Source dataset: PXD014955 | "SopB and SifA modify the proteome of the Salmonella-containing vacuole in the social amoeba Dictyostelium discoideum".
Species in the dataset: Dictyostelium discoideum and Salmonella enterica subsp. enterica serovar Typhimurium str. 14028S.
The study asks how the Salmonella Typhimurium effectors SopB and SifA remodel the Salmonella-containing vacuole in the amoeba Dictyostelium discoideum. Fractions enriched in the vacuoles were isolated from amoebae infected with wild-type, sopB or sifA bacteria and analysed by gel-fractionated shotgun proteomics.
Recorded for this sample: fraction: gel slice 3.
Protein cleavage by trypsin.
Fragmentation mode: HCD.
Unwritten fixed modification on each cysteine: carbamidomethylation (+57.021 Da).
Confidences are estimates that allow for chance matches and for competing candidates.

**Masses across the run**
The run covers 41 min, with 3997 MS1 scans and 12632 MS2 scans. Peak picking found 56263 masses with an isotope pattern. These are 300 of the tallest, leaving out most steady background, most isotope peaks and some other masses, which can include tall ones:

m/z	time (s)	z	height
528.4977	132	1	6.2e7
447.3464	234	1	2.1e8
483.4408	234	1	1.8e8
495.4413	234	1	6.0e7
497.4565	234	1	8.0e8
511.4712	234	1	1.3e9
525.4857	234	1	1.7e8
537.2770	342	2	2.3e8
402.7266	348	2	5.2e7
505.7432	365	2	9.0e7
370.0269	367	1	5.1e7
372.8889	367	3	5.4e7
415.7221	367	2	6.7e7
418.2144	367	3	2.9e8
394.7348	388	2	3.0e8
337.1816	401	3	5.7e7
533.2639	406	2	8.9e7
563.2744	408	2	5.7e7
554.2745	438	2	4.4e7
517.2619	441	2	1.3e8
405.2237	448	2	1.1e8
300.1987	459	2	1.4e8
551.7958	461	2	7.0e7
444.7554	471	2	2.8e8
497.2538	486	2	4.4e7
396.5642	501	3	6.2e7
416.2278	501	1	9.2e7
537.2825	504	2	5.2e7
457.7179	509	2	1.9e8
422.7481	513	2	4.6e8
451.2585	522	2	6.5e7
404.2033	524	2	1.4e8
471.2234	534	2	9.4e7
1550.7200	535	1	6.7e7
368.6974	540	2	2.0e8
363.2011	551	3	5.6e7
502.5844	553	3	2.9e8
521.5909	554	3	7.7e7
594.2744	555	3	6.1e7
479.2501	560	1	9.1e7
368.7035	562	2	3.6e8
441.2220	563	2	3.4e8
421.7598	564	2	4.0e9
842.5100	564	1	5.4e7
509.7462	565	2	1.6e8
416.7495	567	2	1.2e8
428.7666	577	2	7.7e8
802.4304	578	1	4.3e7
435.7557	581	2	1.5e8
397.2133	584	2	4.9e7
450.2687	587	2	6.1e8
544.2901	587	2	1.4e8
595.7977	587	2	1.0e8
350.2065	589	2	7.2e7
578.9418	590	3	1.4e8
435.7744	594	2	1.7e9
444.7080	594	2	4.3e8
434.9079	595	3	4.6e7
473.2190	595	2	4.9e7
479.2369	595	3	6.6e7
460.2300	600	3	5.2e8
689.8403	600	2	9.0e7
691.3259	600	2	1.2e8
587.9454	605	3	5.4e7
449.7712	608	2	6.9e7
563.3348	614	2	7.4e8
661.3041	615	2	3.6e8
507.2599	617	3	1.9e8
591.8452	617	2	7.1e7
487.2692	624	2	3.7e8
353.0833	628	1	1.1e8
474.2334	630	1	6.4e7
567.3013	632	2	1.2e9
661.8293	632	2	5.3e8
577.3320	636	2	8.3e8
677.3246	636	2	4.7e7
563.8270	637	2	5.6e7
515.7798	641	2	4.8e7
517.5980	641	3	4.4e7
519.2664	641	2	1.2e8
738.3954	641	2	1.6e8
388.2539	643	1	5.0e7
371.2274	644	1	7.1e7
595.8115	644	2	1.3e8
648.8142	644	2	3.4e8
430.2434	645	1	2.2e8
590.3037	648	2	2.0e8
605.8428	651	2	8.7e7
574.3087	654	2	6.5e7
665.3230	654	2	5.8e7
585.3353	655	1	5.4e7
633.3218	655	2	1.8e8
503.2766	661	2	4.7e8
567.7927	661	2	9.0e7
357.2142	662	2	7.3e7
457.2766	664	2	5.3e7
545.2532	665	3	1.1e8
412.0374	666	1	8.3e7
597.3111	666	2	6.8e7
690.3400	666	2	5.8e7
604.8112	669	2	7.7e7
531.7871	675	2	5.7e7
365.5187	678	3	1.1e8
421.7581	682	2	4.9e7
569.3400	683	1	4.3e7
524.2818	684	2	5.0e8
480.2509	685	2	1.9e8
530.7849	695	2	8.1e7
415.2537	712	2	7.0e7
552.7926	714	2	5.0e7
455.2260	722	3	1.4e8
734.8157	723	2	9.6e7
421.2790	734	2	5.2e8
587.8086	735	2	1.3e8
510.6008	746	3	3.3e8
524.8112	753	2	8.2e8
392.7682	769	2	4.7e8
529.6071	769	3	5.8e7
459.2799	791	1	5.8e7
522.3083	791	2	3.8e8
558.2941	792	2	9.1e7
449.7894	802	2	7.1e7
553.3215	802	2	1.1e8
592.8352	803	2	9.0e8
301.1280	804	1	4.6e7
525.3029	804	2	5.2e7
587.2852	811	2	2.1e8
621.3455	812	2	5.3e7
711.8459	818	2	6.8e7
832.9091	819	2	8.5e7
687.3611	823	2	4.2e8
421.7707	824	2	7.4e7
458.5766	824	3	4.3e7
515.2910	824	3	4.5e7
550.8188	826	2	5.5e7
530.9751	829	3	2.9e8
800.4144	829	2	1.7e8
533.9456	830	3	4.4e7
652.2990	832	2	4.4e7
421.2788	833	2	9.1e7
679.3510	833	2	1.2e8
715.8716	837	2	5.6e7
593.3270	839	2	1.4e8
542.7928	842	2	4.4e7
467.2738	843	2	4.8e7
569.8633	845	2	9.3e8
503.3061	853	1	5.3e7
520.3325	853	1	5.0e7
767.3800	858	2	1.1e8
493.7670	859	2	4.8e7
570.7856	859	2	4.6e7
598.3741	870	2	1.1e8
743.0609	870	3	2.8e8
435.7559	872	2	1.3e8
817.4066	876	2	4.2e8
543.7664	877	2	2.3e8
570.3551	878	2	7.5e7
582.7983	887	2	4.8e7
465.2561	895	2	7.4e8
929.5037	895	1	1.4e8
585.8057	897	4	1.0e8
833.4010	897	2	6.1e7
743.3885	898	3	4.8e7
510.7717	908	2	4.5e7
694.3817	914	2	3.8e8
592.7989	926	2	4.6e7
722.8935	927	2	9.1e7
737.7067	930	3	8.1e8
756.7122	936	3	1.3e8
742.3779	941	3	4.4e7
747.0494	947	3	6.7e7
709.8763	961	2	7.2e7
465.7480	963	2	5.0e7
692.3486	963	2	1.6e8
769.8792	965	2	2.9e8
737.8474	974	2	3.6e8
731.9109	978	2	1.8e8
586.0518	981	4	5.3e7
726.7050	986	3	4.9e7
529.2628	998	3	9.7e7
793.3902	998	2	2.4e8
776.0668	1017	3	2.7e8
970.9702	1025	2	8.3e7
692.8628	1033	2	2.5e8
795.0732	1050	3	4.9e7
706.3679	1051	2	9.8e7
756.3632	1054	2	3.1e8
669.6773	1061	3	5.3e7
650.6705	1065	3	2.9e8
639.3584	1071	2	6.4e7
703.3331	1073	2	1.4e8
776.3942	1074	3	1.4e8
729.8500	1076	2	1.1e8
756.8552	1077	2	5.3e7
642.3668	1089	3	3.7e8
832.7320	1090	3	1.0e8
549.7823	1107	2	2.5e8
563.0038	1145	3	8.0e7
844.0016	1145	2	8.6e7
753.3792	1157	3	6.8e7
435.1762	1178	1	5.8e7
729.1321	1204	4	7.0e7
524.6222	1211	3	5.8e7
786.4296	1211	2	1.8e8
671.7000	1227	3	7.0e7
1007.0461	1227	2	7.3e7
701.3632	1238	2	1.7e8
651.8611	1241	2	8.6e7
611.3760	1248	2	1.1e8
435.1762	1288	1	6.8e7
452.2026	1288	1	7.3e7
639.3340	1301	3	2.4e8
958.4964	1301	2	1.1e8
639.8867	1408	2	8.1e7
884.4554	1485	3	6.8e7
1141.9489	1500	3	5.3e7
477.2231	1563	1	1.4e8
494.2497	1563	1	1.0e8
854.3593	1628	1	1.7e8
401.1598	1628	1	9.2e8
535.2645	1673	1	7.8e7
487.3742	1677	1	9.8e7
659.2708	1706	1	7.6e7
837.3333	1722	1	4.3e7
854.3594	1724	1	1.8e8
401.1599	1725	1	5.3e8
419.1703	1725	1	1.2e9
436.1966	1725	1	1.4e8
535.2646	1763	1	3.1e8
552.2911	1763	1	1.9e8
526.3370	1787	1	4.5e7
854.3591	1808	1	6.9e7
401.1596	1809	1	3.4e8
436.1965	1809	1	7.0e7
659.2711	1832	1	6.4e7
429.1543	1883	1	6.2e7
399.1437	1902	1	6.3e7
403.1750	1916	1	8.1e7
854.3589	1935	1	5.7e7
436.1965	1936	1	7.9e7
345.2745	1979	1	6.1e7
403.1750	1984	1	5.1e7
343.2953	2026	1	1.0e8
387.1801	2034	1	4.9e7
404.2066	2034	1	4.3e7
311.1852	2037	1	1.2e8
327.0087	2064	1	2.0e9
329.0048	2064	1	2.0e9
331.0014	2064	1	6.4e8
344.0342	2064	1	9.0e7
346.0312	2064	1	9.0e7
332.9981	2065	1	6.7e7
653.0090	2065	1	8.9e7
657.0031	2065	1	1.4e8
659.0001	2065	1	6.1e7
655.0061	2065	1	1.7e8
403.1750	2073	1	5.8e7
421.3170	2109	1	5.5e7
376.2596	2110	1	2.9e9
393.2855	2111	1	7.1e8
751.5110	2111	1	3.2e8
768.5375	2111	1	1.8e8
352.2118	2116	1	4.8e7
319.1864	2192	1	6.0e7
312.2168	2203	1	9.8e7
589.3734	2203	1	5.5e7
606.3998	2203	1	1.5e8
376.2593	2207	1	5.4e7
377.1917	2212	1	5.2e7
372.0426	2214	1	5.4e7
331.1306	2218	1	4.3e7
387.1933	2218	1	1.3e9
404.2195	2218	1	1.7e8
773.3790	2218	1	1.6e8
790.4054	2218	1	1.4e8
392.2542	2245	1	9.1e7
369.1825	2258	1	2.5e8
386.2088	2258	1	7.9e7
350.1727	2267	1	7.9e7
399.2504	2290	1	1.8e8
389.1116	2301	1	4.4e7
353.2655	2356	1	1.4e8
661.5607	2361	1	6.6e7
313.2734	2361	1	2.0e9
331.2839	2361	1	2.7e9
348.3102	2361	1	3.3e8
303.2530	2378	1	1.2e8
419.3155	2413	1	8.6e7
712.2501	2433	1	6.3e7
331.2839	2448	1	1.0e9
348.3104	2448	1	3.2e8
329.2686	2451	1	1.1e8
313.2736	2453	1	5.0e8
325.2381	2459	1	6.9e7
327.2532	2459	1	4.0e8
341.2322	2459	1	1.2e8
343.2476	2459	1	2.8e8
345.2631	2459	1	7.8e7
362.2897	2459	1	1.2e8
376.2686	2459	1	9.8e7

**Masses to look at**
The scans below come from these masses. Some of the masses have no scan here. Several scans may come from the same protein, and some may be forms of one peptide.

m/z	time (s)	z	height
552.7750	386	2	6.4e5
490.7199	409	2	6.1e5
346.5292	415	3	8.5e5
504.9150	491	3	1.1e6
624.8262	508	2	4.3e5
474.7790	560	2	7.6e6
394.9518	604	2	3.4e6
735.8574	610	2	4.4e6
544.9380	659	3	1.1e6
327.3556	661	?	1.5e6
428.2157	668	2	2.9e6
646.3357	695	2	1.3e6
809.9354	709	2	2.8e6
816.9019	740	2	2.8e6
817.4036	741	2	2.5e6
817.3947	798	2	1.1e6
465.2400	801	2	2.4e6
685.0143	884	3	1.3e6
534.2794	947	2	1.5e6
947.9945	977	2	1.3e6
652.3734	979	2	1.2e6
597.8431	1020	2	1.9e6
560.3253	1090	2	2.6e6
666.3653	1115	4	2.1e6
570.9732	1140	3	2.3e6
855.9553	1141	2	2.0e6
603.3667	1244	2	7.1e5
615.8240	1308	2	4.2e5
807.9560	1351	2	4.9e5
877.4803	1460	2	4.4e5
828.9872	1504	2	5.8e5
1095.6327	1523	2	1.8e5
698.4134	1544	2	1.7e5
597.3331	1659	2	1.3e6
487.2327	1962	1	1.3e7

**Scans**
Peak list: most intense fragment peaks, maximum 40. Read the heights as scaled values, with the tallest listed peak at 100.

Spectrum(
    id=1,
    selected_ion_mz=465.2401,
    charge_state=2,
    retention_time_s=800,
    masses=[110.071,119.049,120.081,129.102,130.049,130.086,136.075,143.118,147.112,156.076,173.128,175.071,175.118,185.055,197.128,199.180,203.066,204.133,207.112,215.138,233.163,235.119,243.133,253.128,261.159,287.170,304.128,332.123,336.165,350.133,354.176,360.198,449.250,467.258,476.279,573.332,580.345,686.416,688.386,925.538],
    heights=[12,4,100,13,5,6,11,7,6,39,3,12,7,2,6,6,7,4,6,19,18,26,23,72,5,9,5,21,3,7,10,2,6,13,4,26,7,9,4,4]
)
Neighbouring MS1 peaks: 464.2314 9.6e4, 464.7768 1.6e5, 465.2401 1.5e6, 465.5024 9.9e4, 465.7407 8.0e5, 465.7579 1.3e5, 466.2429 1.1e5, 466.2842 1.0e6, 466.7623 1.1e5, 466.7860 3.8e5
Top hit: DSFIITPH
Match probability: 99%
From: Multifunctional protein pyr1-3 (pyr1-3, P20054)
Peak labels: 110.071 = Imm-H | 120.081 = Imm-F | 156.076 = y1 | 175.071 = a2 | 185.055 = b2-H2O | 197.128 = IT-H2O internal | 203.066 = b2 | 215.138 = IT internal | 233.163 = FI-CO internal | 235.119 = y2-H2O | 253.128 = y2 | 261.159 = FI internal | 332.123 = b3-H2O | 336.165 = y3-H2O | 350.133 = b3 | 354.176 = y3 | 449.250 = y4-H2O | 467.258 = y4 | 580.345 = y5

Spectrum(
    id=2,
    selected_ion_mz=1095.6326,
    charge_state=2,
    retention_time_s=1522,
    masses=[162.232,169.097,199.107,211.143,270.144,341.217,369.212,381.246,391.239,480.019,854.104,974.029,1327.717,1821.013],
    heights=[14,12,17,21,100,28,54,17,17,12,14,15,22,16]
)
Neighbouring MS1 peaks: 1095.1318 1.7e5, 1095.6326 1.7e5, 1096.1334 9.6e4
Top hit: TPAVPILGIPQIEDQLLPFK as its M+1 isotope
Match probability: 90%
From: Regulator of chromosome condensation domain-containing protein (DDB_G0269934, Q55CR5)
Peak labels: 169.097 = PA internal | 199.107 = b2 | 211.143 = PI internal | 270.144 = b3 | 341.217 = a4 | 369.212 = b4 | 381.246 = AVPI internal | 1327.717 = y11

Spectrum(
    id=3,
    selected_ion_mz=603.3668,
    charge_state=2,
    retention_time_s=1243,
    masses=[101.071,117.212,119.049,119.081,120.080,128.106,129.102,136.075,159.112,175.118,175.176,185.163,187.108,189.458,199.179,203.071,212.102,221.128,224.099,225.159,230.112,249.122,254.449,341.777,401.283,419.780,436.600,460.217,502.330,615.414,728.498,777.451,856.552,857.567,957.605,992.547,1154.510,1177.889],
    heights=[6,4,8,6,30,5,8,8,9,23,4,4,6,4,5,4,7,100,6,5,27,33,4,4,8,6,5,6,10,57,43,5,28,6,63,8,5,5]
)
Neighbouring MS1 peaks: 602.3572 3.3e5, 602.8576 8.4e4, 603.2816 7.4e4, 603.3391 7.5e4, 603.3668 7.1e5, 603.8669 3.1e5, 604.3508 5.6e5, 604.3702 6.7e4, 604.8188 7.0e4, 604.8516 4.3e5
Top hit: TFTQILTLLR
Match probability: 99%
From: Uncharacterized protein (DDB_G0288947, Q54I73)
Peak labels: 101.071 = Imm-Q | 120.080 = Imm-F | 175.118 = y1 | 212.102 = TQ-H2O internal | 221.128 = a2 | 230.112 = TQ internal | 249.122 = b2 | 401.283 = y3 | 419.780 = y7-H2O++ | 460.217 = b4-H2O | 502.330 = y4 | 615.414 = y5 | 728.498 = y6 | 856.552 = y7 | 957.605 = y8

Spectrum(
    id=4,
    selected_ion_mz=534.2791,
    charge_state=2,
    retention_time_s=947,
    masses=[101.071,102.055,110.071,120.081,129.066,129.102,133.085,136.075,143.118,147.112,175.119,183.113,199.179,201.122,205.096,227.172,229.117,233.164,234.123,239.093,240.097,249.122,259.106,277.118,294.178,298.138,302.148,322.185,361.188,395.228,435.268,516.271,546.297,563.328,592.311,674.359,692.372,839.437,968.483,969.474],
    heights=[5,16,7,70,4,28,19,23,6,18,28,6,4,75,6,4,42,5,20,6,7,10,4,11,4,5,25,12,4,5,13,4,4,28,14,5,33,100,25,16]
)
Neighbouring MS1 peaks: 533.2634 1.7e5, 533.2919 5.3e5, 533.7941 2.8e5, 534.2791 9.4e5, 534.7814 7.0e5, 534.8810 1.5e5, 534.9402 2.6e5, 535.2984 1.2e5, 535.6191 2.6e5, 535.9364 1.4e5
Top hit: VEFEQIFR
Match probability: 99%
From: Rhesus-like glycoprotein A (rhgA, Q9NIV0)
Peak labels: 101.071 = Imm-Q | 102.055 = Imm-E | 120.081 = Imm-F | 175.119 = y1 | 201.122 = a2 | 229.117 = b2 | 249.122 = EF-CO internal | 259.106 = EF-H2O internal | 277.118 = EF internal | 322.185 = y2 | 435.268 = y3 | 546.297 = y4-NH3 | 563.328 = y4 | 674.359 = y5-H2O | 692.372 = y5 | 839.437 = y6 | 968.483 = y7

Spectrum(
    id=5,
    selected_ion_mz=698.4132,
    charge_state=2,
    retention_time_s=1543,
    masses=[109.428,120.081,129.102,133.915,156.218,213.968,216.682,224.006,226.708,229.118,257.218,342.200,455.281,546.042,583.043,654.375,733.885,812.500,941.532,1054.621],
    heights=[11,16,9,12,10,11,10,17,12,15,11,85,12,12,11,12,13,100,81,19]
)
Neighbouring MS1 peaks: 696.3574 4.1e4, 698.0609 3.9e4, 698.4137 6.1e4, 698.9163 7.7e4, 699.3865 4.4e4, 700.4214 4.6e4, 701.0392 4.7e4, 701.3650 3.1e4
Top hit: (+27.99)-SLLIEPLNIISR
Match probability: 30%
Next best: S(+27.99)LLIEPLNIISR (confidence 5%)
The fragments leave the site open.
From: Regulator of chromosome condensation domain-containing protein (DDB_G0269934, Q55CR5), if the peptide is right
Peak labels (top candidate): 229.118 = b2 | 342.200 = b3 | 455.281 = b4 | 812.500 = y7 | 941.532 = y8 | 1054.621 = y9

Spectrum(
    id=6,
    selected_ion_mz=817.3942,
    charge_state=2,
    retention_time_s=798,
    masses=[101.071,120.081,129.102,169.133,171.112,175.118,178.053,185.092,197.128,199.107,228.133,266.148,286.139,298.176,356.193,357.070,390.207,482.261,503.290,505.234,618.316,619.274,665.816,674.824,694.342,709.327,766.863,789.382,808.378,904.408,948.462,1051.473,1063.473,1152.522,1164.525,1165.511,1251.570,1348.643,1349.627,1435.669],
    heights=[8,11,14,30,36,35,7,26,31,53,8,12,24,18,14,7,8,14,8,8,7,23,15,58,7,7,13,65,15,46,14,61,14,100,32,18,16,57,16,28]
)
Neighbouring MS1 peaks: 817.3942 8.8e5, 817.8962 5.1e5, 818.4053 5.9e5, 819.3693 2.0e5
Top hit: TPSPVTFN(+0.98)GINSAGDR
Match probability: 99%
From: Pectin lyase-like family protein (DDB_G0278313, Q54YC0)
Peak labels: 120.081 = Imm-F | 169.133 = PV-CO internal | 171.112 = a2 | 175.118 = y1 | 185.092 = PS internal | 197.128 = PV internal | 199.107 = b2 | 228.133 = IN internal | 286.139 = b3 | 298.176 = PVT internal | 482.261 = b5 | 505.234 = y5 | 619.274 = y6 | 665.816 = y13-H2O++ | 674.824 = y13++ | 766.863 = y15++ | 789.382 = y8 | 808.378 = precursor-H2O++ | 904.408 = y9 | 1051.473 = y10 | 1152.522 = y11 | 1348.643 = y13 | 1435.669 = y14

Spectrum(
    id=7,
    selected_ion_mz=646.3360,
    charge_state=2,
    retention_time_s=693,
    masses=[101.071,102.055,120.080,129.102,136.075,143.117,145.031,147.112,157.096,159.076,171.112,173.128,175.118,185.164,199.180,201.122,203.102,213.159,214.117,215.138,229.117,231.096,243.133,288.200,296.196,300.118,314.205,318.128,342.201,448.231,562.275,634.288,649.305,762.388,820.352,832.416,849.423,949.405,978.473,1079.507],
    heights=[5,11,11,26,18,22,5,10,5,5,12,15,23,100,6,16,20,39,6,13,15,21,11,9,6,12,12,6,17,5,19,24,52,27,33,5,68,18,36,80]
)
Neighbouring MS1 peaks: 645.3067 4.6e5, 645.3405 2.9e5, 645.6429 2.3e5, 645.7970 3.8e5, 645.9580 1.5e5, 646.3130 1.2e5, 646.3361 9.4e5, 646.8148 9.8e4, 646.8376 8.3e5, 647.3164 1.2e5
Top hit: LVTESLSNCLR
Match probability: 99%
From: Uncharacterized protein (DDB_G0288947, Q54I73)
Peak labels: 102.055 = Imm-E | 173.128 = VT-CO internal | 175.118 = y1 | 185.164 = a2 | 201.122 = VT internal | 203.102 = TE-CO internal | 213.159 = b2 | 231.096 = TE internal | 288.200 = y2 | 296.196 = b3-H2O | 300.118 = TES-H2O internal | 314.205 = b3 | 318.128 = TES internal | 448.231 = y3 | 562.275 = y4 | 649.305 = y5 | 762.388 = y6 | 849.423 = y7 | 978.473 = y8 | 1079.507 = y9

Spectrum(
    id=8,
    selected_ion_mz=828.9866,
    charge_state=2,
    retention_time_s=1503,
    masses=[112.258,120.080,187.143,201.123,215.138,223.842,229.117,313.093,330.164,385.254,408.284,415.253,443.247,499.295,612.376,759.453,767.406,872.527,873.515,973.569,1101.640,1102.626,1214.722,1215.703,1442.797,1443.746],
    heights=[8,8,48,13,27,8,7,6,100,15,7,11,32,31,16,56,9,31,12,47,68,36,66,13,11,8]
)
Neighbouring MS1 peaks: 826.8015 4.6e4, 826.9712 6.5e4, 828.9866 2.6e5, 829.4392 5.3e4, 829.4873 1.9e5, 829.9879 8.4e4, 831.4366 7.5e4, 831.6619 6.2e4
Top hit: TLDIIQTIFLNPLR
Match probability: 99%
From: Regulator of chromosome condensation domain-containing protein (DDB_G0269934, Q55CR5)
Peak labels: 120.080 = Imm-F | 187.143 = a2 | 201.123 = LD-CO internal | 215.138 = b2 | 229.117 = LD internal | 330.164 = b3 | 385.254 = y3 | 415.253 = a4 | 443.247 = b4 | 499.295 = y4 | 612.376 = y5 | 759.453 = y6 | 872.527 = y7 | 973.569 = y8 | 1101.640 = y9 | 1214.722 = y10

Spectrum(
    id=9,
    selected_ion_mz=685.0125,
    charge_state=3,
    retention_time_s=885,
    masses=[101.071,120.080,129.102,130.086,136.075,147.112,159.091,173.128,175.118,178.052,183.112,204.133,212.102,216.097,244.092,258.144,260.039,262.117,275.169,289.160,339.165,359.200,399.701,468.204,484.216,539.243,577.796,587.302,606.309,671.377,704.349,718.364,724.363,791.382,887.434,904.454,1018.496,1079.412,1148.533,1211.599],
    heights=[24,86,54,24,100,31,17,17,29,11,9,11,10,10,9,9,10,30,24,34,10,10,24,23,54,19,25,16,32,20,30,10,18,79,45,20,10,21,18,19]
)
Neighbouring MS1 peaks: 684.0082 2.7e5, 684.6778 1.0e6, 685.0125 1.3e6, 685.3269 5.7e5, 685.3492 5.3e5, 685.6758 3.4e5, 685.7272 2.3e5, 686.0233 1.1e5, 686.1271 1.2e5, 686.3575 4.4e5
Top hit: KEDTLQTAFNISDNSLAGK as its M+1 isotope
Match probability: 99%
From: Multifunctional protein pyr1-3 (pyr1-3, P20054)
Peak labels: 101.071 = Imm-Q | 120.080 = Imm-F | 129.102 = y1-H2O | 130.086 = y1-NH3 | 147.112 = y1 | 204.133 = y2 | 258.144 = b2 | 275.169 = y3 | 399.701 = b7-H2O++ | 587.302 = b5 | 704.349 = y7 | 724.363 = y14-H2O++ | 791.382 = y8 | 887.434 = b8 | 904.454 = y9 | 1018.496 = y10 | 1148.533 = b10

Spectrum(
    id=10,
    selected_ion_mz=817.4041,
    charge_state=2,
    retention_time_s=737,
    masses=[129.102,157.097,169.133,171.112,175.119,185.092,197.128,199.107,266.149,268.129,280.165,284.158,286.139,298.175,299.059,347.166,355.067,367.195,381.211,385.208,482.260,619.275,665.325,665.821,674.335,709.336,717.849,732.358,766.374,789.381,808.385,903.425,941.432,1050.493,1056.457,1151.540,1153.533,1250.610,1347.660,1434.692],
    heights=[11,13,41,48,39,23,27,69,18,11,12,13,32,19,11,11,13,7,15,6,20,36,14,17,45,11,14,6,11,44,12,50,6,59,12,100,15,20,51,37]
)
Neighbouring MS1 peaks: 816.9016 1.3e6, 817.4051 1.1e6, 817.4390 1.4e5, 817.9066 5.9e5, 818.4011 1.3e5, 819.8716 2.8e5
Top hit: TPSPVTFNGINSAGDR as its M+1 isotope
Match probability: 99%
From: Pectin lyase-like family protein (DDB_G0278313, Q54YC0)
Peak labels: 157.097 = PS-CO internal | 169.133 = PV-CO internal | 171.112 = a2 | 175.119 = y1 | 185.092 = PS internal | 197.128 = PV internal | 199.107 = b2 | 266.149 = SPV-H2O internal | 268.129 = b3-H2O | 280.165 = PVT-H2O internal | 284.158 = SPV internal | 286.139 = b3 | 298.175 = PVT internal | 347.166 = y3 | 381.211 = PSPV internal | 385.208 = SPVT internal | 482.260 = b5 | 619.275 = y6 | 665.325 = y13-H2O++ | 665.821 = y13-NH3++ | 674.335 = y13++ | 709.336 = y14-NH3++ | 717.849 = y14++ | 732.358 = y7 | 766.374 = y15++ | 789.381 = y8 | 808.385 = precursor-NH3++ | 903.425 = y9 | 1050.493 = y10 | 1151.540 = y11 | 1250.610 = y12 | 1347.660 = y13 | 1434.692 = y14

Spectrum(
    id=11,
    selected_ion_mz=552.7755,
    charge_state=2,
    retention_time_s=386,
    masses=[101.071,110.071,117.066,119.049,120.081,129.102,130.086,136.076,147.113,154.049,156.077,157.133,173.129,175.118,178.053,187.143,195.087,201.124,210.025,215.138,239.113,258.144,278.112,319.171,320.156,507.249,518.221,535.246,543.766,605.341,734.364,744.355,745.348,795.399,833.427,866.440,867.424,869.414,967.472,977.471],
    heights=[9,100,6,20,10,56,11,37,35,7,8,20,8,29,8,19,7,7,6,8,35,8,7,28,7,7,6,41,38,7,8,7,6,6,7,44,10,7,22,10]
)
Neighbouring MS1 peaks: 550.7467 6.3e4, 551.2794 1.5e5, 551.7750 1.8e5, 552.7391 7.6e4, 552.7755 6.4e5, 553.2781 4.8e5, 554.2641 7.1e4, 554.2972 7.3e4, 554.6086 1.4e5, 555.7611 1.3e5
Top hit: HTAFLTDSGR
Match probability: 99%
From: Regulator of chromosome condensation domain-containing protein (DDB_G0269934, Q55CR5)
Peak labels: 110.071 = Imm-H | 120.081 = Imm-F | 175.118 = y1 | 187.143 = LT-CO internal | 215.138 = LT internal | 239.113 = b2 | 319.171 = y3 | 320.156 = TAF internal | 518.221 = y5-NH3 | 535.246 = y5 | 543.766 = precursor-H2O++ | 795.399 = y7 | 866.440 = y8 | 967.472 = y9

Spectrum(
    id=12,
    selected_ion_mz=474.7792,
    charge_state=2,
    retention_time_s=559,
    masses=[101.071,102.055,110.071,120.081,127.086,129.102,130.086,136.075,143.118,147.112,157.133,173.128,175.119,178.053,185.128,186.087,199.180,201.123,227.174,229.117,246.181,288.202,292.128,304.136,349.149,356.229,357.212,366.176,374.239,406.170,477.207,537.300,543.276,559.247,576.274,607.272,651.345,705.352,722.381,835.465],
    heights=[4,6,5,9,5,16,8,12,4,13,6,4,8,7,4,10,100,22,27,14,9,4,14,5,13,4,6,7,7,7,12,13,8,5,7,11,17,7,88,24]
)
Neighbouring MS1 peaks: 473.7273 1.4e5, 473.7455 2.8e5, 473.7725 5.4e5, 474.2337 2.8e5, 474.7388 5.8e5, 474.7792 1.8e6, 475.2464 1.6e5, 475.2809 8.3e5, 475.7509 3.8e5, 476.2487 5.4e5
Top hit: LLANYQVK
Match probability: 99%
From: Multifunctional protein pyr1-3 (pyr1-3, P20054)
Peak labels: 101.071 = Imm-Q | 129.102 = y1-H2O | 130.086 = y1-NH3 | 136.075 = Imm-Y | 147.112 = y1 | 157.133 = LA-CO internal | 185.128 = LA internal | 186.087 = AN internal | 199.180 = a2 | 227.174 = b2 | 246.181 = y2 | 292.128 = YQ internal | 349.149 = ANY internal | 356.229 = y3-H2O | 357.212 = y3-NH3 | 374.239 = y3 | 406.170 = NYQ internal | 477.207 = ANYQ internal | 537.300 = y4 | 651.345 = y5 | 705.352 = y6-NH3 | 722.381 = y6 | 835.465 = y7

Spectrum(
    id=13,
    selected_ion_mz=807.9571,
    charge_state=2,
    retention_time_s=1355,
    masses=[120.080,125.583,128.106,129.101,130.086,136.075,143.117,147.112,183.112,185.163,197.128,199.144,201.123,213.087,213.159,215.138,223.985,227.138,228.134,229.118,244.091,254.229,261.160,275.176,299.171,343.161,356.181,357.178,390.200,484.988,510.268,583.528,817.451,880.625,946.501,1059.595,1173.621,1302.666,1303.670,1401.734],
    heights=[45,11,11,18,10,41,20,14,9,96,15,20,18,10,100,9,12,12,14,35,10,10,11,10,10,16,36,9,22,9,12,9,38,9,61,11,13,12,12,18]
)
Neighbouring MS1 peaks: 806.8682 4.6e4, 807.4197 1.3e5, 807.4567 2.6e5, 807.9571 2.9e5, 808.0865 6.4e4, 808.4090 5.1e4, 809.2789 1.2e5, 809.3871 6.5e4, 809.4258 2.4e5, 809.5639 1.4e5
Top hit: LVVENIESIEDLLK as its M+1 isotope
Match probability: 99%
From: Uncharacterized protein (DDB_G0288947, Q54I73)
Peak labels: 129.101 = y1-H2O | 130.086 = y1-NH3 | 147.112 = y1 | 183.112 = SI-H2O internal | 185.163 = a2 | 199.144 = VV internal | 201.123 = SI internal | 213.159 = b2 | 228.134 = NI internal | 229.118 = VE internal | 244.091 = EN internal | 343.161 = VEN internal | 817.451 = y7 | 946.501 = y8 | 1059.595 = y9 | 1173.621 = y10 | 1302.666 = y11 | 1303.670 = y11 M+1 | 1401.734 = y12

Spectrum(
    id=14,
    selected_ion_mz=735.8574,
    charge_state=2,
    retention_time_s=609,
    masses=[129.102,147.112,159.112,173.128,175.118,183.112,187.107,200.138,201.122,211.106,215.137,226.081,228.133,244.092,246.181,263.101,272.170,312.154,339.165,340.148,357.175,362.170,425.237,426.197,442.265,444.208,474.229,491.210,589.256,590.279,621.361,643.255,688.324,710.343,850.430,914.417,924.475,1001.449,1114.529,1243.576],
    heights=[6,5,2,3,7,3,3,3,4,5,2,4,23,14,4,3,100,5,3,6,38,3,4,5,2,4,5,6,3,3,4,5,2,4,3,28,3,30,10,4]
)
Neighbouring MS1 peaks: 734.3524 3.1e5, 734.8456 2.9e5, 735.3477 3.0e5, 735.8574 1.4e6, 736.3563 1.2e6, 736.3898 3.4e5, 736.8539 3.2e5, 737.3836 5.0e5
Top hit: INEISPEVDSDPR
Match probability: 99%
From: Multifunctional protein pyr1-3 (pyr1-3, P20054)
Peak labels: 173.128 = IS-CO internal | 175.118 = y1 | 183.112 = IS-H2O internal | 200.138 = a2 | 201.122 = IS internal | 211.106 = b2-NH3 | 226.081 = NE-H2O internal | 228.133 = b2 | 244.092 = NE internal | 272.170 = y2 | 339.165 = b3-H2O | 340.148 = b3-NH3 | 357.175 = b3 | 444.208 = NEIS internal | 474.229 = y4 | 589.256 = y5 | 643.255 = PEVDSD internal | 688.324 = y6 | 914.417 = y8 | 1001.449 = y9 | 1114.529 = y10 | 1243.576 = y11

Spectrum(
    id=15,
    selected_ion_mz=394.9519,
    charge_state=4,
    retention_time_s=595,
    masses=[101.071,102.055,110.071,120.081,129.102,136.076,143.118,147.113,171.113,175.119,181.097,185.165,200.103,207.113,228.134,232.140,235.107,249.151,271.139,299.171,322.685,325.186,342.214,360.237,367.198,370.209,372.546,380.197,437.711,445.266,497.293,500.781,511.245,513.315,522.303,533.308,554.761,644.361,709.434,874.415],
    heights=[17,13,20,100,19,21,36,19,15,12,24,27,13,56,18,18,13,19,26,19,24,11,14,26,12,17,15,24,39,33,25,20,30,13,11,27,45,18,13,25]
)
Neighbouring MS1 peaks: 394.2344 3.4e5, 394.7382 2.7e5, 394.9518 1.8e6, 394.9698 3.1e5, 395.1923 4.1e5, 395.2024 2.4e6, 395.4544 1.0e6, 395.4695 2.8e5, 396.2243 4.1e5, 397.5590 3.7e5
Top hit: unidentified

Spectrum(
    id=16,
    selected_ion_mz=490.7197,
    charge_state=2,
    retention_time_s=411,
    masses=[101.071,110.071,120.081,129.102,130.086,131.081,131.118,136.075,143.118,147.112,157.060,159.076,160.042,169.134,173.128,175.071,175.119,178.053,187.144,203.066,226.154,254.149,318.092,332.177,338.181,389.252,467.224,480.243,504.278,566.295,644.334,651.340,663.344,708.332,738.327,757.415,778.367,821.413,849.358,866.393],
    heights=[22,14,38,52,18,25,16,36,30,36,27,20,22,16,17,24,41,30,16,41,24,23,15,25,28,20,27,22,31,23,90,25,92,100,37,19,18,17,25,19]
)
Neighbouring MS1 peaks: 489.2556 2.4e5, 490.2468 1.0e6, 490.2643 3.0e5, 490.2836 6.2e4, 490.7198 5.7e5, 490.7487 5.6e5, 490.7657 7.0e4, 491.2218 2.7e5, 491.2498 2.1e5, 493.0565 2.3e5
Top hit: SDDPVEYR
Match probability: 99%
From: Gelsolin-related protein of 125 kDa (gnrA, O96923)
Peak labels: 136.075 = Imm-Y | 175.071 = a2 | 175.119 = y1 | 203.066 = b2 | 318.092 = b3 | 332.177 = y5++ | 338.181 = y2 | 467.224 = y3 | 566.295 = y4 | 663.344 = y5 | 778.367 = y6

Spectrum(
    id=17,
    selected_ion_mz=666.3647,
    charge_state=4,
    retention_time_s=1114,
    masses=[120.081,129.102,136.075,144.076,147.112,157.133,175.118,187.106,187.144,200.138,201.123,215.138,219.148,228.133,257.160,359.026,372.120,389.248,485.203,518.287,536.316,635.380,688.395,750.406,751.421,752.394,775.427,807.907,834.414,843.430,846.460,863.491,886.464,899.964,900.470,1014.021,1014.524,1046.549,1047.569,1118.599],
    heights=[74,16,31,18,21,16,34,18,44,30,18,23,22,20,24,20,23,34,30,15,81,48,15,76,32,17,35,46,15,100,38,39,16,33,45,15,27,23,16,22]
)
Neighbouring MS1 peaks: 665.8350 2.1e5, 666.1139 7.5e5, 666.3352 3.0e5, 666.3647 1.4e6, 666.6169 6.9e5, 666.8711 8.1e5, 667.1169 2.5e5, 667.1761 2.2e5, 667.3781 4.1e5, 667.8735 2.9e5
Top hit: KPIINAGDGVGEHPTQALLDVFTIR as its M+1 isotope
Match probability: 90%
From: Multifunctional protein pyr1-3 (pyr1-3, P20054)
Peak labels: 120.081 = Imm-F | 175.118 = y1 | 187.144 = TI-CO internal | 200.138 = IN-CO internal | 215.138 = TI internal | 228.133 = IN internal | 389.248 = y3 | 536.316 = y4 | 635.380 = y5 | 750.406 = y6 | 807.907 = b16++ | 834.414 = b17-H2O++ | 843.430 = b17++ | 846.460 = y7-NH3 | 863.491 = y7 | 899.964 = b18++ | 900.470 = b18++ M+1 | 1014.021 = b20++ | 1014.524 = b20++ M+1

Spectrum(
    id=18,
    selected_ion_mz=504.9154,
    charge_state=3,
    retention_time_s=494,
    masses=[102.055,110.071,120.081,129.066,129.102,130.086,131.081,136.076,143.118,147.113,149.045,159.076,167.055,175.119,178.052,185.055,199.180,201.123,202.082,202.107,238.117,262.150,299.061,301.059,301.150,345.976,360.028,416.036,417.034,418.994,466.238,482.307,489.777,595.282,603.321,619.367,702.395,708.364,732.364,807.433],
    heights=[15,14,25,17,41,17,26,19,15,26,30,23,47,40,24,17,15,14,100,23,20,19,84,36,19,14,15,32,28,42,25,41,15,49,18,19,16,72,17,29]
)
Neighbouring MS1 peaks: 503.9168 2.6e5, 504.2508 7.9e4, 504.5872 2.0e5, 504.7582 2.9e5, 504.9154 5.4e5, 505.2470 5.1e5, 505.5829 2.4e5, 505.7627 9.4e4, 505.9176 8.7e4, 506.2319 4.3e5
Top hit: ASDNM(+15.99)IVM(+15.99)HPLPR
Match probability: 90%
From: Multifunctional protein pyr1-3 (pyr1-3, P20054)
Peak labels: 110.071 = Imm-H | 131.081 = a2 | 159.076 = b2 | 175.119 = y1 | 482.307 = y4 | 489.777 = y8++ | 619.367 = y5

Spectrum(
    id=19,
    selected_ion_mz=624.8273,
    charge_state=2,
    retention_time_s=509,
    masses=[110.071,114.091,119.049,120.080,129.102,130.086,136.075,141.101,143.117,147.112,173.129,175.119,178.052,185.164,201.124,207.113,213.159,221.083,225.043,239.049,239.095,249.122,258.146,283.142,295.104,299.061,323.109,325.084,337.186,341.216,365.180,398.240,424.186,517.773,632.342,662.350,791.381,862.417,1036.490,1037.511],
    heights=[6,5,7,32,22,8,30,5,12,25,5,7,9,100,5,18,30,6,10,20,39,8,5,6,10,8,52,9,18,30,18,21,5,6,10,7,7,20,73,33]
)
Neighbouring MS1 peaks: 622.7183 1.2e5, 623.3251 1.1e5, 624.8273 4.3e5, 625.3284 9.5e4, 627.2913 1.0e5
Top hit: IVSSAEYTGPPK
Match probability: 99%
From: WD40 repeat-containing protein SMU1 (DDB_G0276855, Q86AZ8)
Peak labels: 129.102 = y1-H2O | 130.086 = y1-NH3 | 136.075 = Imm-Y | 147.112 = y1 | 185.164 = a2 | 213.159 = b2 | 341.216 = y3 | 398.240 = y4 | 662.350 = y6 | 791.381 = y7 | 862.417 = y8 | 1036.490 = y10

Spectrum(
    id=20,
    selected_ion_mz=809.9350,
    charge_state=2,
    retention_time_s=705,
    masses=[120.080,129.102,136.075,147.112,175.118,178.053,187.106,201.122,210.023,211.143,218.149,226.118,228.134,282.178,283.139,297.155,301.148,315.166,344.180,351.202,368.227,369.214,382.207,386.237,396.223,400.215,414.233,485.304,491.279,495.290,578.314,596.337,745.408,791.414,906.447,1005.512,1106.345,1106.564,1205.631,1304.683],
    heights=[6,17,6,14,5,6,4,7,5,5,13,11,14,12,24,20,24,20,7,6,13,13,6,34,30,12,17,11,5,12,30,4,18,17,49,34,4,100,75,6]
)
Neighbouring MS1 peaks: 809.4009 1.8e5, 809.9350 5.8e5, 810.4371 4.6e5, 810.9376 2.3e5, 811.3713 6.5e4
Top hit: LGGSVVTVDNVSSSVAK
Match probability: 99%
From: Multifunctional protein pyr1-3 (pyr1-3, P20054)
Peak labels: 129.102 = y1-H2O | 147.112 = y1 | 187.106 = SV internal | 201.122 = y2-NH3 | 218.149 = y2 | 228.134 = b3 | 283.139 = NVS-H2O internal | 297.155 = b4-H2O | 301.148 = NVS internal | 315.166 = b4 | 386.237 = y4-H2O | 396.223 = b5-H2O | 414.233 = b5 | 491.279 = y5 | 495.290 = b6-H2O | 578.314 = y6 | 596.337 = b7-H2O | 791.414 = y8 | 906.447 = y9 | 1005.512 = y10 | 1106.564 = y11 | 1205.631 = y12 | 1304.683 = y13

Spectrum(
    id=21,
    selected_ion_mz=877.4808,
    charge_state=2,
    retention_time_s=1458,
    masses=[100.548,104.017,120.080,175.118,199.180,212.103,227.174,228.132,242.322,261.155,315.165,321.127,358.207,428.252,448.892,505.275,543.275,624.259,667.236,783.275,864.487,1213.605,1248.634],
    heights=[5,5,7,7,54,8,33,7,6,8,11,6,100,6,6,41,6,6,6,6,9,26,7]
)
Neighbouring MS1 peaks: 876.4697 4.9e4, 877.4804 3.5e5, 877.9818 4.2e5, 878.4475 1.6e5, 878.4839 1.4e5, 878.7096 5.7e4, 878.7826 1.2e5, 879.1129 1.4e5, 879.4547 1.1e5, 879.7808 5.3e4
Top hit: LLNSLDSFVFLFPNK
Match probability: 99%
From: Gelsolin-related protein of 125 kDa (gnrA, O96923)
Peak labels: 120.080 = Imm-F | 199.180 = a2 | 212.103 = PN internal | 227.174 = b2 | 228.132 = LN internal | 261.155 = y2 | 315.165 = LNS internal | 358.207 = y3 | 428.252 = b4 | 505.275 = y4 | 864.487 = y7 | 1213.605 = y10

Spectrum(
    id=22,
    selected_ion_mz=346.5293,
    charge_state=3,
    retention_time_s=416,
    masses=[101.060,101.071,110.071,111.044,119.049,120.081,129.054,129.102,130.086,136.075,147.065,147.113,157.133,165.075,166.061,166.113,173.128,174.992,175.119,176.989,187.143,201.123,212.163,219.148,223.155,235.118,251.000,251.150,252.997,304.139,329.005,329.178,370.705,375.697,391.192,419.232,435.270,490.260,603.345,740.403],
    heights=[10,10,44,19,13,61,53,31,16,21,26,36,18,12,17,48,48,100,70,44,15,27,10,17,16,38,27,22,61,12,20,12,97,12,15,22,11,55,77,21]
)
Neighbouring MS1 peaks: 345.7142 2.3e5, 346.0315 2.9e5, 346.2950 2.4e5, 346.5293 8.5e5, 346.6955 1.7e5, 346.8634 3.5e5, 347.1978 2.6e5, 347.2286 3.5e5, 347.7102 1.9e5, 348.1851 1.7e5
Top hit: LSPHLVTDR
Match probability: 99%
From: Uncharacterized protein (DDB_G0288947, Q54I73)
Peak labels: 110.071 = Imm-H | 173.128 = a2 | 175.119 = y1 | 201.123 = b2 | 370.705 = y6++ | 391.192 = y3 | 419.232 = y7++ | 490.260 = y4 | 603.345 = y5 | 740.403 = y6

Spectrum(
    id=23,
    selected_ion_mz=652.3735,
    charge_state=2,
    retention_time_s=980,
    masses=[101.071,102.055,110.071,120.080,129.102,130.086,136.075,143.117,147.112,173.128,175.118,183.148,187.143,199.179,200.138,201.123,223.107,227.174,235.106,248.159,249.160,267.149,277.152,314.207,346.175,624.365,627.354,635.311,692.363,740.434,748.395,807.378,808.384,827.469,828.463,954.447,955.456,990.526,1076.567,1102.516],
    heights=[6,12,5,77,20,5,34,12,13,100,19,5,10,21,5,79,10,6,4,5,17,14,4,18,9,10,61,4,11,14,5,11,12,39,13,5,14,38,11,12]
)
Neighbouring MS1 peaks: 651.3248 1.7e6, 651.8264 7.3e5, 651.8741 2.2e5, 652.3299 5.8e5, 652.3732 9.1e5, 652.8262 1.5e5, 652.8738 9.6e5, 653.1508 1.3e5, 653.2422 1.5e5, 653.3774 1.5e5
Top hit: SLLYSLPLQNR
Match probability: 90%
From: Ras guanine nucleotide exchange factor D (gefD, Q8IS19)
Peak labels: 101.071 = Imm-Q | 136.075 = Imm-Y | 173.128 = a2 | 175.118 = y1 | 199.179 = LL-CO internal | 201.123 = b2 | 227.174 = LL internal | 249.160 = LY-CO internal | 277.152 = LY internal | 314.207 = b3 | 627.354 = y5 | 740.434 = y6 | 827.469 = y7 | 990.526 = y8

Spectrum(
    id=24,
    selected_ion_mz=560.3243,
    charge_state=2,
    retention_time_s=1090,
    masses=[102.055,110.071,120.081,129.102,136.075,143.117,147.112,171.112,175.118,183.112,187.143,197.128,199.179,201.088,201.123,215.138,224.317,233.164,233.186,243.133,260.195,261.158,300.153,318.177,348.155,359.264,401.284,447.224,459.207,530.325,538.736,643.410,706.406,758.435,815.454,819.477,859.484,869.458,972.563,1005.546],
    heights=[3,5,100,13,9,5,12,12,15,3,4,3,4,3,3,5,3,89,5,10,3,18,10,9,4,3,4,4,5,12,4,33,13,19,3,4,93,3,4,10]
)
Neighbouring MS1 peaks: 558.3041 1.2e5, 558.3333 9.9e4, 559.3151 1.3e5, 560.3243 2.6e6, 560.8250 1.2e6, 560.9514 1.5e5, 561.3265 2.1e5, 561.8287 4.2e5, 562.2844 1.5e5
Top hit: FITDLEILR
Match probability: 99%
From: Uncharacterized protein (DDB_G0288947, Q54I73)
Peak labels: 102.055 = Imm-E | 120.081 = Imm-F | 175.118 = y1 | 187.143 = IT-CO internal | 197.128 = IT-H2O internal | 215.138 = IT internal | 233.164 = a2 | 243.133 = LE internal | 261.158 = b2 | 401.284 = y3 | 459.207 = TDLE internal | 530.325 = y4 | 643.410 = y5 | 758.435 = y6 | 859.484 = y7 | 972.563 = y8

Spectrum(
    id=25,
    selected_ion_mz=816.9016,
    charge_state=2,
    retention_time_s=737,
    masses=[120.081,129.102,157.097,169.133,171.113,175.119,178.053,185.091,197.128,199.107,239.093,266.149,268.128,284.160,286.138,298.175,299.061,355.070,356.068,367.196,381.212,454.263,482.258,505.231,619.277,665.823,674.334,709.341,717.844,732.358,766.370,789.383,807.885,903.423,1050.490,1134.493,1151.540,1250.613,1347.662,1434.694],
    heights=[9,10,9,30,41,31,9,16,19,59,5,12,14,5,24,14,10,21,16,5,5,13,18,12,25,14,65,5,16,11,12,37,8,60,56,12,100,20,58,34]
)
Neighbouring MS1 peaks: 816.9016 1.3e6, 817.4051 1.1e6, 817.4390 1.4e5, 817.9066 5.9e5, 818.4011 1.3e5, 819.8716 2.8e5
Against scan 6, this peptide measures about 0.99 Da lighter. The peaks in common include that scan's b2, b3, b5, y1, y5, y6 and y8. Shifted by that mass, divided by the ion's charge: that scan's y9 to 903.423, y10 to 1050.490, y11 to 1151.540, y13 to 1347.662, y13++ to 674.334.
Top hit: TPSPVTFNGINSAGDR
Match probability: 99%
From: Pectin lyase-like family protein (DDB_G0278313, Q54YC0)
Peak labels: 120.081 = Imm-F | 157.097 = PS-CO internal | 169.133 = PV-CO internal | 171.113 = a2 | 175.119 = y1 | 185.091 = PS internal | 197.128 = PV internal | 199.107 = b2 | 266.149 = SPV-H2O internal | 268.128 = b3-H2O | 284.160 = SPV internal | 286.138 = b3 | 298.175 = PVT internal | 381.212 = PSPV internal | 454.263 = a5 | 482.258 = b5 | 505.231 = y5 | 619.277 = y6 | 665.823 = y13-NH3++ | 674.334 = y13++ | 709.341 = y14-NH3++ | 717.844 = y14++ | 732.358 = y7 | 766.370 = y15++ | 789.383 = y8 | 807.885 = precursor-H2O++ | 903.423 = y9 | 1050.490 = y10 | 1151.540 = y11 | 1250.613 = y12 | 1347.662 = y13 | 1434.694 = y14

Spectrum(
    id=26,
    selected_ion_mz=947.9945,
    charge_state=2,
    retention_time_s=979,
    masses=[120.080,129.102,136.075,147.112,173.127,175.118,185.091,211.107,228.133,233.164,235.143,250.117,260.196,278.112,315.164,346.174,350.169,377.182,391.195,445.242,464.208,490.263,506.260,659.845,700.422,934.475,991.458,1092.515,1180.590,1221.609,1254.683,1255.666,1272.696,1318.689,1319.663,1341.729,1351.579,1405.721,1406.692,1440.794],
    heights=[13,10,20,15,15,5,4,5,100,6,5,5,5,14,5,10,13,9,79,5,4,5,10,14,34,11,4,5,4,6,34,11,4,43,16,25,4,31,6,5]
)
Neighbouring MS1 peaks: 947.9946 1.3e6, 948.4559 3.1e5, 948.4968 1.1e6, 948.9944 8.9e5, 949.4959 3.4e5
Top hit: INYVSPSSLSM(+15.99)PTEIIK
Match probability: 99%
From: Multifunctional protein pyr1-3 (pyr1-3, P20054)
Peak labels: 129.102 = y1-H2O | 136.075 = Imm-Y | 147.112 = y1 | 185.091 = SP internal | 211.107 = b2-NH3 | 228.133 = b2 | 250.117 = NY-CO internal | 260.196 = y2 | 278.112 = NY internal | 350.169 = YVS internal | 377.182 = NYV internal | 391.195 = b3 | 464.208 = NYVS internal | 490.263 = b4 | 659.845 = y12++ | 700.422 = y6 | 934.475 = y8 | 1254.683 = y12-CH4SO | 1318.689 = y12 | 1405.721 = y13 | 1440.794 = y14-CH4SO

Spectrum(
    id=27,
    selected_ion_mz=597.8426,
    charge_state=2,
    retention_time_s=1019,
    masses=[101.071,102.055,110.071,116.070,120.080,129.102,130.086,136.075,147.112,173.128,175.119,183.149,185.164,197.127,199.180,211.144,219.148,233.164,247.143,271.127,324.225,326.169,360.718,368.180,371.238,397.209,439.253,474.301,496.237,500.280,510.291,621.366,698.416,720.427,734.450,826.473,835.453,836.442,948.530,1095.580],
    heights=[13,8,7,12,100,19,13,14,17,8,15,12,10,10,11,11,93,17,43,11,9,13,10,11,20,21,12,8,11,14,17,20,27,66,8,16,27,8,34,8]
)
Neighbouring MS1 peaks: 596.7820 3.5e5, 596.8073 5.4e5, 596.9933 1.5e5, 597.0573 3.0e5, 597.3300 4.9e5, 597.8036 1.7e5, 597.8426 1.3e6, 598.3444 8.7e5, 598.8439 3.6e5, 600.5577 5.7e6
Top hit: VFIDPIISYK
Match probability: 99%
From: Gelsolin-related protein of 125 kDa (gnrA, O96923)
Peak labels: 120.080 = Imm-F | 129.102 = y1-H2O | 130.086 = y1-NH3 | 136.075 = Imm-Y | 147.112 = y1 | 183.149 = PI-CO internal | 211.144 = PI internal | 219.148 = a2 | 247.143 = b2 | 324.225 = PII internal | 326.169 = IDP internal | 360.718 = y6++ | 397.209 = y3 | 439.253 = IDPI internal | 510.291 = y4 | 720.427 = y6 | 835.453 = y7 | 948.530 = y8

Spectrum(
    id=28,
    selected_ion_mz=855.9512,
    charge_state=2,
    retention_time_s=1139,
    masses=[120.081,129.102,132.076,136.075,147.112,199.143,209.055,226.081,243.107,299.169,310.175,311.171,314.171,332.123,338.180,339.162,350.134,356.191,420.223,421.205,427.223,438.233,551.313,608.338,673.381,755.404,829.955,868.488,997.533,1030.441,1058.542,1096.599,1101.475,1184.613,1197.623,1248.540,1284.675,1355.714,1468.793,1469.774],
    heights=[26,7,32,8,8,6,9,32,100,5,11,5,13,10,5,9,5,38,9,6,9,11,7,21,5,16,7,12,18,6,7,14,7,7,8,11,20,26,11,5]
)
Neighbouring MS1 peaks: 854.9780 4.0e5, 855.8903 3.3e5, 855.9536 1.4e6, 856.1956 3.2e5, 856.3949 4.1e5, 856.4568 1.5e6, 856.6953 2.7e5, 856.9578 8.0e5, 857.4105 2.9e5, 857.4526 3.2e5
Top hit: NQIASTVELFGIQYK
Match probability: 90%
From: Pectin lyase-like family protein (DDB_G0278313, Q54YC0)
Peak labels: 120.081 = Imm-F | 129.102 = y1-H2O | 136.075 = Imm-Y | 147.112 = y1 | 226.081 = b2-NH3 | 243.107 = b2 | 299.169 = GIQ internal | 310.175 = y2 | 338.180 = b3-H2O | 339.162 = b3-NH3 | 356.191 = b3 | 420.223 = y3-H2O | 421.205 = y3-NH3 | 438.233 = y3 | 551.313 = y4 | 608.338 = y5 | 755.404 = y6 | 868.488 = y7 | 997.533 = y8 | 1096.599 = y9 | 1284.675 = y11 | 1355.714 = y12 | 1468.793 = y13

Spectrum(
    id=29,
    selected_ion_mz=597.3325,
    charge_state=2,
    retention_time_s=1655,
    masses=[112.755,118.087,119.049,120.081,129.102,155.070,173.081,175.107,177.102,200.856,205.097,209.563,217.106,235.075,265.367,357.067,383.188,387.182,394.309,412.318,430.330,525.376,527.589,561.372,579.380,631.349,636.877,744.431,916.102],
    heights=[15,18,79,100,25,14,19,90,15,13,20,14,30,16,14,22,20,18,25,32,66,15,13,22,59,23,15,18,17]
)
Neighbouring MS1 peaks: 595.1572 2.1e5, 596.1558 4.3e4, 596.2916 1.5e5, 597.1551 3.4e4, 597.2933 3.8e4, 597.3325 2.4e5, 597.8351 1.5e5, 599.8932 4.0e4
Top hit: M(+15.99)SLLALVFGAGV
Match probability: 55%
From: Multifunctional protein pyr1-3 (pyr1-3, P20054), if the peptide is right
Peak labels: 118.087 = y1 | 120.081 = Imm-F | 175.107 = y2 | 235.075 = b2 | 744.431 = b7

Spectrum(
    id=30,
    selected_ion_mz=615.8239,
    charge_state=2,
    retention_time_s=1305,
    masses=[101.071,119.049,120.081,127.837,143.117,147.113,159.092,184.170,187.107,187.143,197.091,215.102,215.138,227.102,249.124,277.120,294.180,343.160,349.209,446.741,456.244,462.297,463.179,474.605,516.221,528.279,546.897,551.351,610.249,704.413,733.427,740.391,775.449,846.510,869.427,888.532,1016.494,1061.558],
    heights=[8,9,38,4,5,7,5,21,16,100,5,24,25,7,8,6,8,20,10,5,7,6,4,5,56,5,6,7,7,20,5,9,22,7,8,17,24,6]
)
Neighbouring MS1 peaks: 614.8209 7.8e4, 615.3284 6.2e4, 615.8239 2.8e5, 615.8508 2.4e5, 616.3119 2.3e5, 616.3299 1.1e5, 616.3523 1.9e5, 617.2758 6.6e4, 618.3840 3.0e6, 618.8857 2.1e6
Top hit: TLFEFDAIFK
Match probability: 80%
From: Regulator of chromosome condensation domain-containing protein (DDB_G0269934, Q55CR5), if the peptide is right
Peak labels: 120.081 = Imm-F | 147.113 = y1 | 187.143 = a2 | 215.138 = b2 | 294.180 = y2 | 463.179 = EFDA internal | 740.391 = y6 | 869.427 = y7 | 1016.494 = y8

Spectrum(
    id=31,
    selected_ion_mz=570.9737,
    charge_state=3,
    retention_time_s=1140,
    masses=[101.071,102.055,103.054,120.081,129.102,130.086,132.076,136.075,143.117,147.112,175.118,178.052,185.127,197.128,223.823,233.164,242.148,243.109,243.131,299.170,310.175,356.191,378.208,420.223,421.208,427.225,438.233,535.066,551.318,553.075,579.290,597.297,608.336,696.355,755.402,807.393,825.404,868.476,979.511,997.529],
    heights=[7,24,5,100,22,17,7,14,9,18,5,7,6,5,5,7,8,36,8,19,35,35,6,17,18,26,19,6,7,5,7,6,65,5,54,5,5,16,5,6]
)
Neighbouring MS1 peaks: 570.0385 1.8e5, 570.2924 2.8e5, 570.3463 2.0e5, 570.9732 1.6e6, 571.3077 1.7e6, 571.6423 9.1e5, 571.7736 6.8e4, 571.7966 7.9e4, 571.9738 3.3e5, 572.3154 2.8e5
Same neutral mass as scan 28, at another charge and at about the same time. The peaks in common include scan 28's y1, y2, y3, y4, y5, y6, y7 and y8.
Top hit: NQIASTVELFGIQYK
Match probability: 99%
From: Pectin lyase-like family protein (DDB_G0278313, Q54YC0)
Peak labels: 101.071 = Imm-Q | 102.055 = Imm-E | 120.081 = Imm-F | 129.102 = y1-H2O | 130.086 = y1-NH3 | 136.075 = Imm-Y | 147.112 = y1 | 185.127 = IA internal | 242.148 = QI internal | 243.109 = b2 | 243.131 = EL internal | 299.170 = GIQ internal | 310.175 = y2 | 356.191 = b3 | 378.208 = y6++ | 420.223 = y3-H2O | 421.208 = y3-NH3 | 427.225 = b4 | 438.233 = y3 | 551.318 = y4 | 597.297 = b6-H2O | 608.336 = y5 | 696.355 = b7-H2O | 755.402 = y6 | 825.404 = b8-H2O | 868.476 = y7 | 979.511 = y8-H2O | 997.529 = y8

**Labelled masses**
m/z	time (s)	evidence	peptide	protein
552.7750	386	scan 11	HTAFLTDSGR	Regulator of chromosome condensation domain-containing protein (Q55CR5)
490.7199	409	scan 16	SDDPVEYR	gnrA
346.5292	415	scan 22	LSPHLVTDR	Uncharacterized protein (Q54I73)
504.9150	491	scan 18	ASDNM(+15.99)IVM(+15.99)HPLPR	pyr1-3
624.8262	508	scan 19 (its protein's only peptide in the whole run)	IVSSAEYTGPPK	WD40 repeat-containing protein SMU1 (Q86AZ8) (rests on one peptide)
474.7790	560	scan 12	LLANYQVK	pyr1-3
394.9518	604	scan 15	unlabelled	-
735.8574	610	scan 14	INEISPEVDSDPR	pyr1-3
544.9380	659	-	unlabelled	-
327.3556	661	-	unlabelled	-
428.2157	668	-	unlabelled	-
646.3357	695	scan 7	LVTESLSNCLR	Uncharacterized protein (Q54I73)
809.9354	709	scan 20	LGGSVVTVDNVSSSVAK	pyr1-3
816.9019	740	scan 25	TPSPVTFNGINSAGDR	Pectin lyase-like family protein (Q54YC0)
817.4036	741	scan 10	TPSPVTFNGINSAGDR as its M+1 isotope	Pectin lyase-like family protein (Q54YC0)
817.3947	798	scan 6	TPSPVTFN(+0.98)GINSAGDR	Pectin lyase-like family protein (Q54YC0)
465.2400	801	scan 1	DSFIITPH	pyr1-3
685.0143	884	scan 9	KEDTLQTAFNISDNSLAGK as its M+1 isotope	pyr1-3
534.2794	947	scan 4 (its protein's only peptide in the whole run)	VEFEQIFR	rhgA (rests on one peptide)
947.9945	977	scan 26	INYVSPSSLSM(+15.99)PTEIIK	pyr1-3
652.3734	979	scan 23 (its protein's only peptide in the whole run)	SLLYSLPLQNR	gefD (rests on one peptide)
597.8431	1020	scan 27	VFIDPIISYK	gnrA
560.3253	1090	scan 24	FITDLEILR	Uncharacterized protein (Q54I73)
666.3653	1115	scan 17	KPIINAGDGVGEHPTQALLDVFTIR as its M+1 isotope	pyr1-3
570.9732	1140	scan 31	NQIASTVELFGIQYK	Pectin lyase-like family protein (Q54YC0)
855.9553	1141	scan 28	NQIASTVELFGIQYK	Pectin lyase-like family protein (Q54YC0)
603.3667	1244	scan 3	TFTQILTLLR	Uncharacterized protein (Q54I73)
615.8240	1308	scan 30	TLFEFDAIFK (uncertain)	Regulator of chromosome condensation domain-containing protein (Q55CR5), if the peptide is right
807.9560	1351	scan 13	LVVENIESIEDLLK as its M+1 isotope	Uncharacterized protein (Q54I73)
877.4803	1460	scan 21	LLNSLDSFVFLFPNK	gnrA
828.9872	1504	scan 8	TLDIIQTIFLNPLR	Regulator of chromosome condensation domain-containing protein (Q55CR5)
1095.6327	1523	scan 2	TPAVPILGIPQIEDQLLPFK as its M+1 isotope	Regulator of chromosome condensation domain-containing protein (Q55CR5)
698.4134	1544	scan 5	(+27.99)-SLLIEPLNIISR (only a guess)	Regulator of chromosome condensation domain-containing protein (Q55CR5), if the peptide is right
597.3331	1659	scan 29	M(+15.99)SLLALVFGAGV (uncertain)	pyr1-3, if the peptide is right
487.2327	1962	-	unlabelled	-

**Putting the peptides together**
- Scans 1, 9, 12, 14, 17, 18, 20 and 26: 8 peptides of Multifunctional protein pyr1-3 (pyr1-3, P20054). These scans cover residues 1905-1923, 1986-2002, 2039-2063, 2092-2116, 2162-2169 and 2174-2199 of its 2225 residues. Scan 29 may belong here too.
- Scans 2, 8 and 11: 3 peptides of Regulator of chromosome condensation domain-containing protein (DDB_G0269934, Q55CR5). These scans cover residues 780-799, 1017-1026 and 1097-1110 of its 2044 residues. Scans 5 and 30 may belong here too.
- Scans 3, 7, 13, 22 and 24: 5 peptides of Uncharacterized protein (DDB_G0288947, Q54I73). These scans cover residues 276-284, 478-486, 731-741, 900-909 and 1046-1059 of its 1471 residues.
- Scans 6, 10, 25, 28 and 31: 2 peptides of Pectin lyase-like family protein (DDB_G0278313, Q54YC0). These scans cover residues 107-122 and 285-299 of its 583 residues.
- Scans 16, 21 and 27: 3 peptides of Gelsolin-related protein of 125 kDa (gnrA, O96923). These scans cover residues 418-425, 478-492 and 705-714 of its 1087 residues.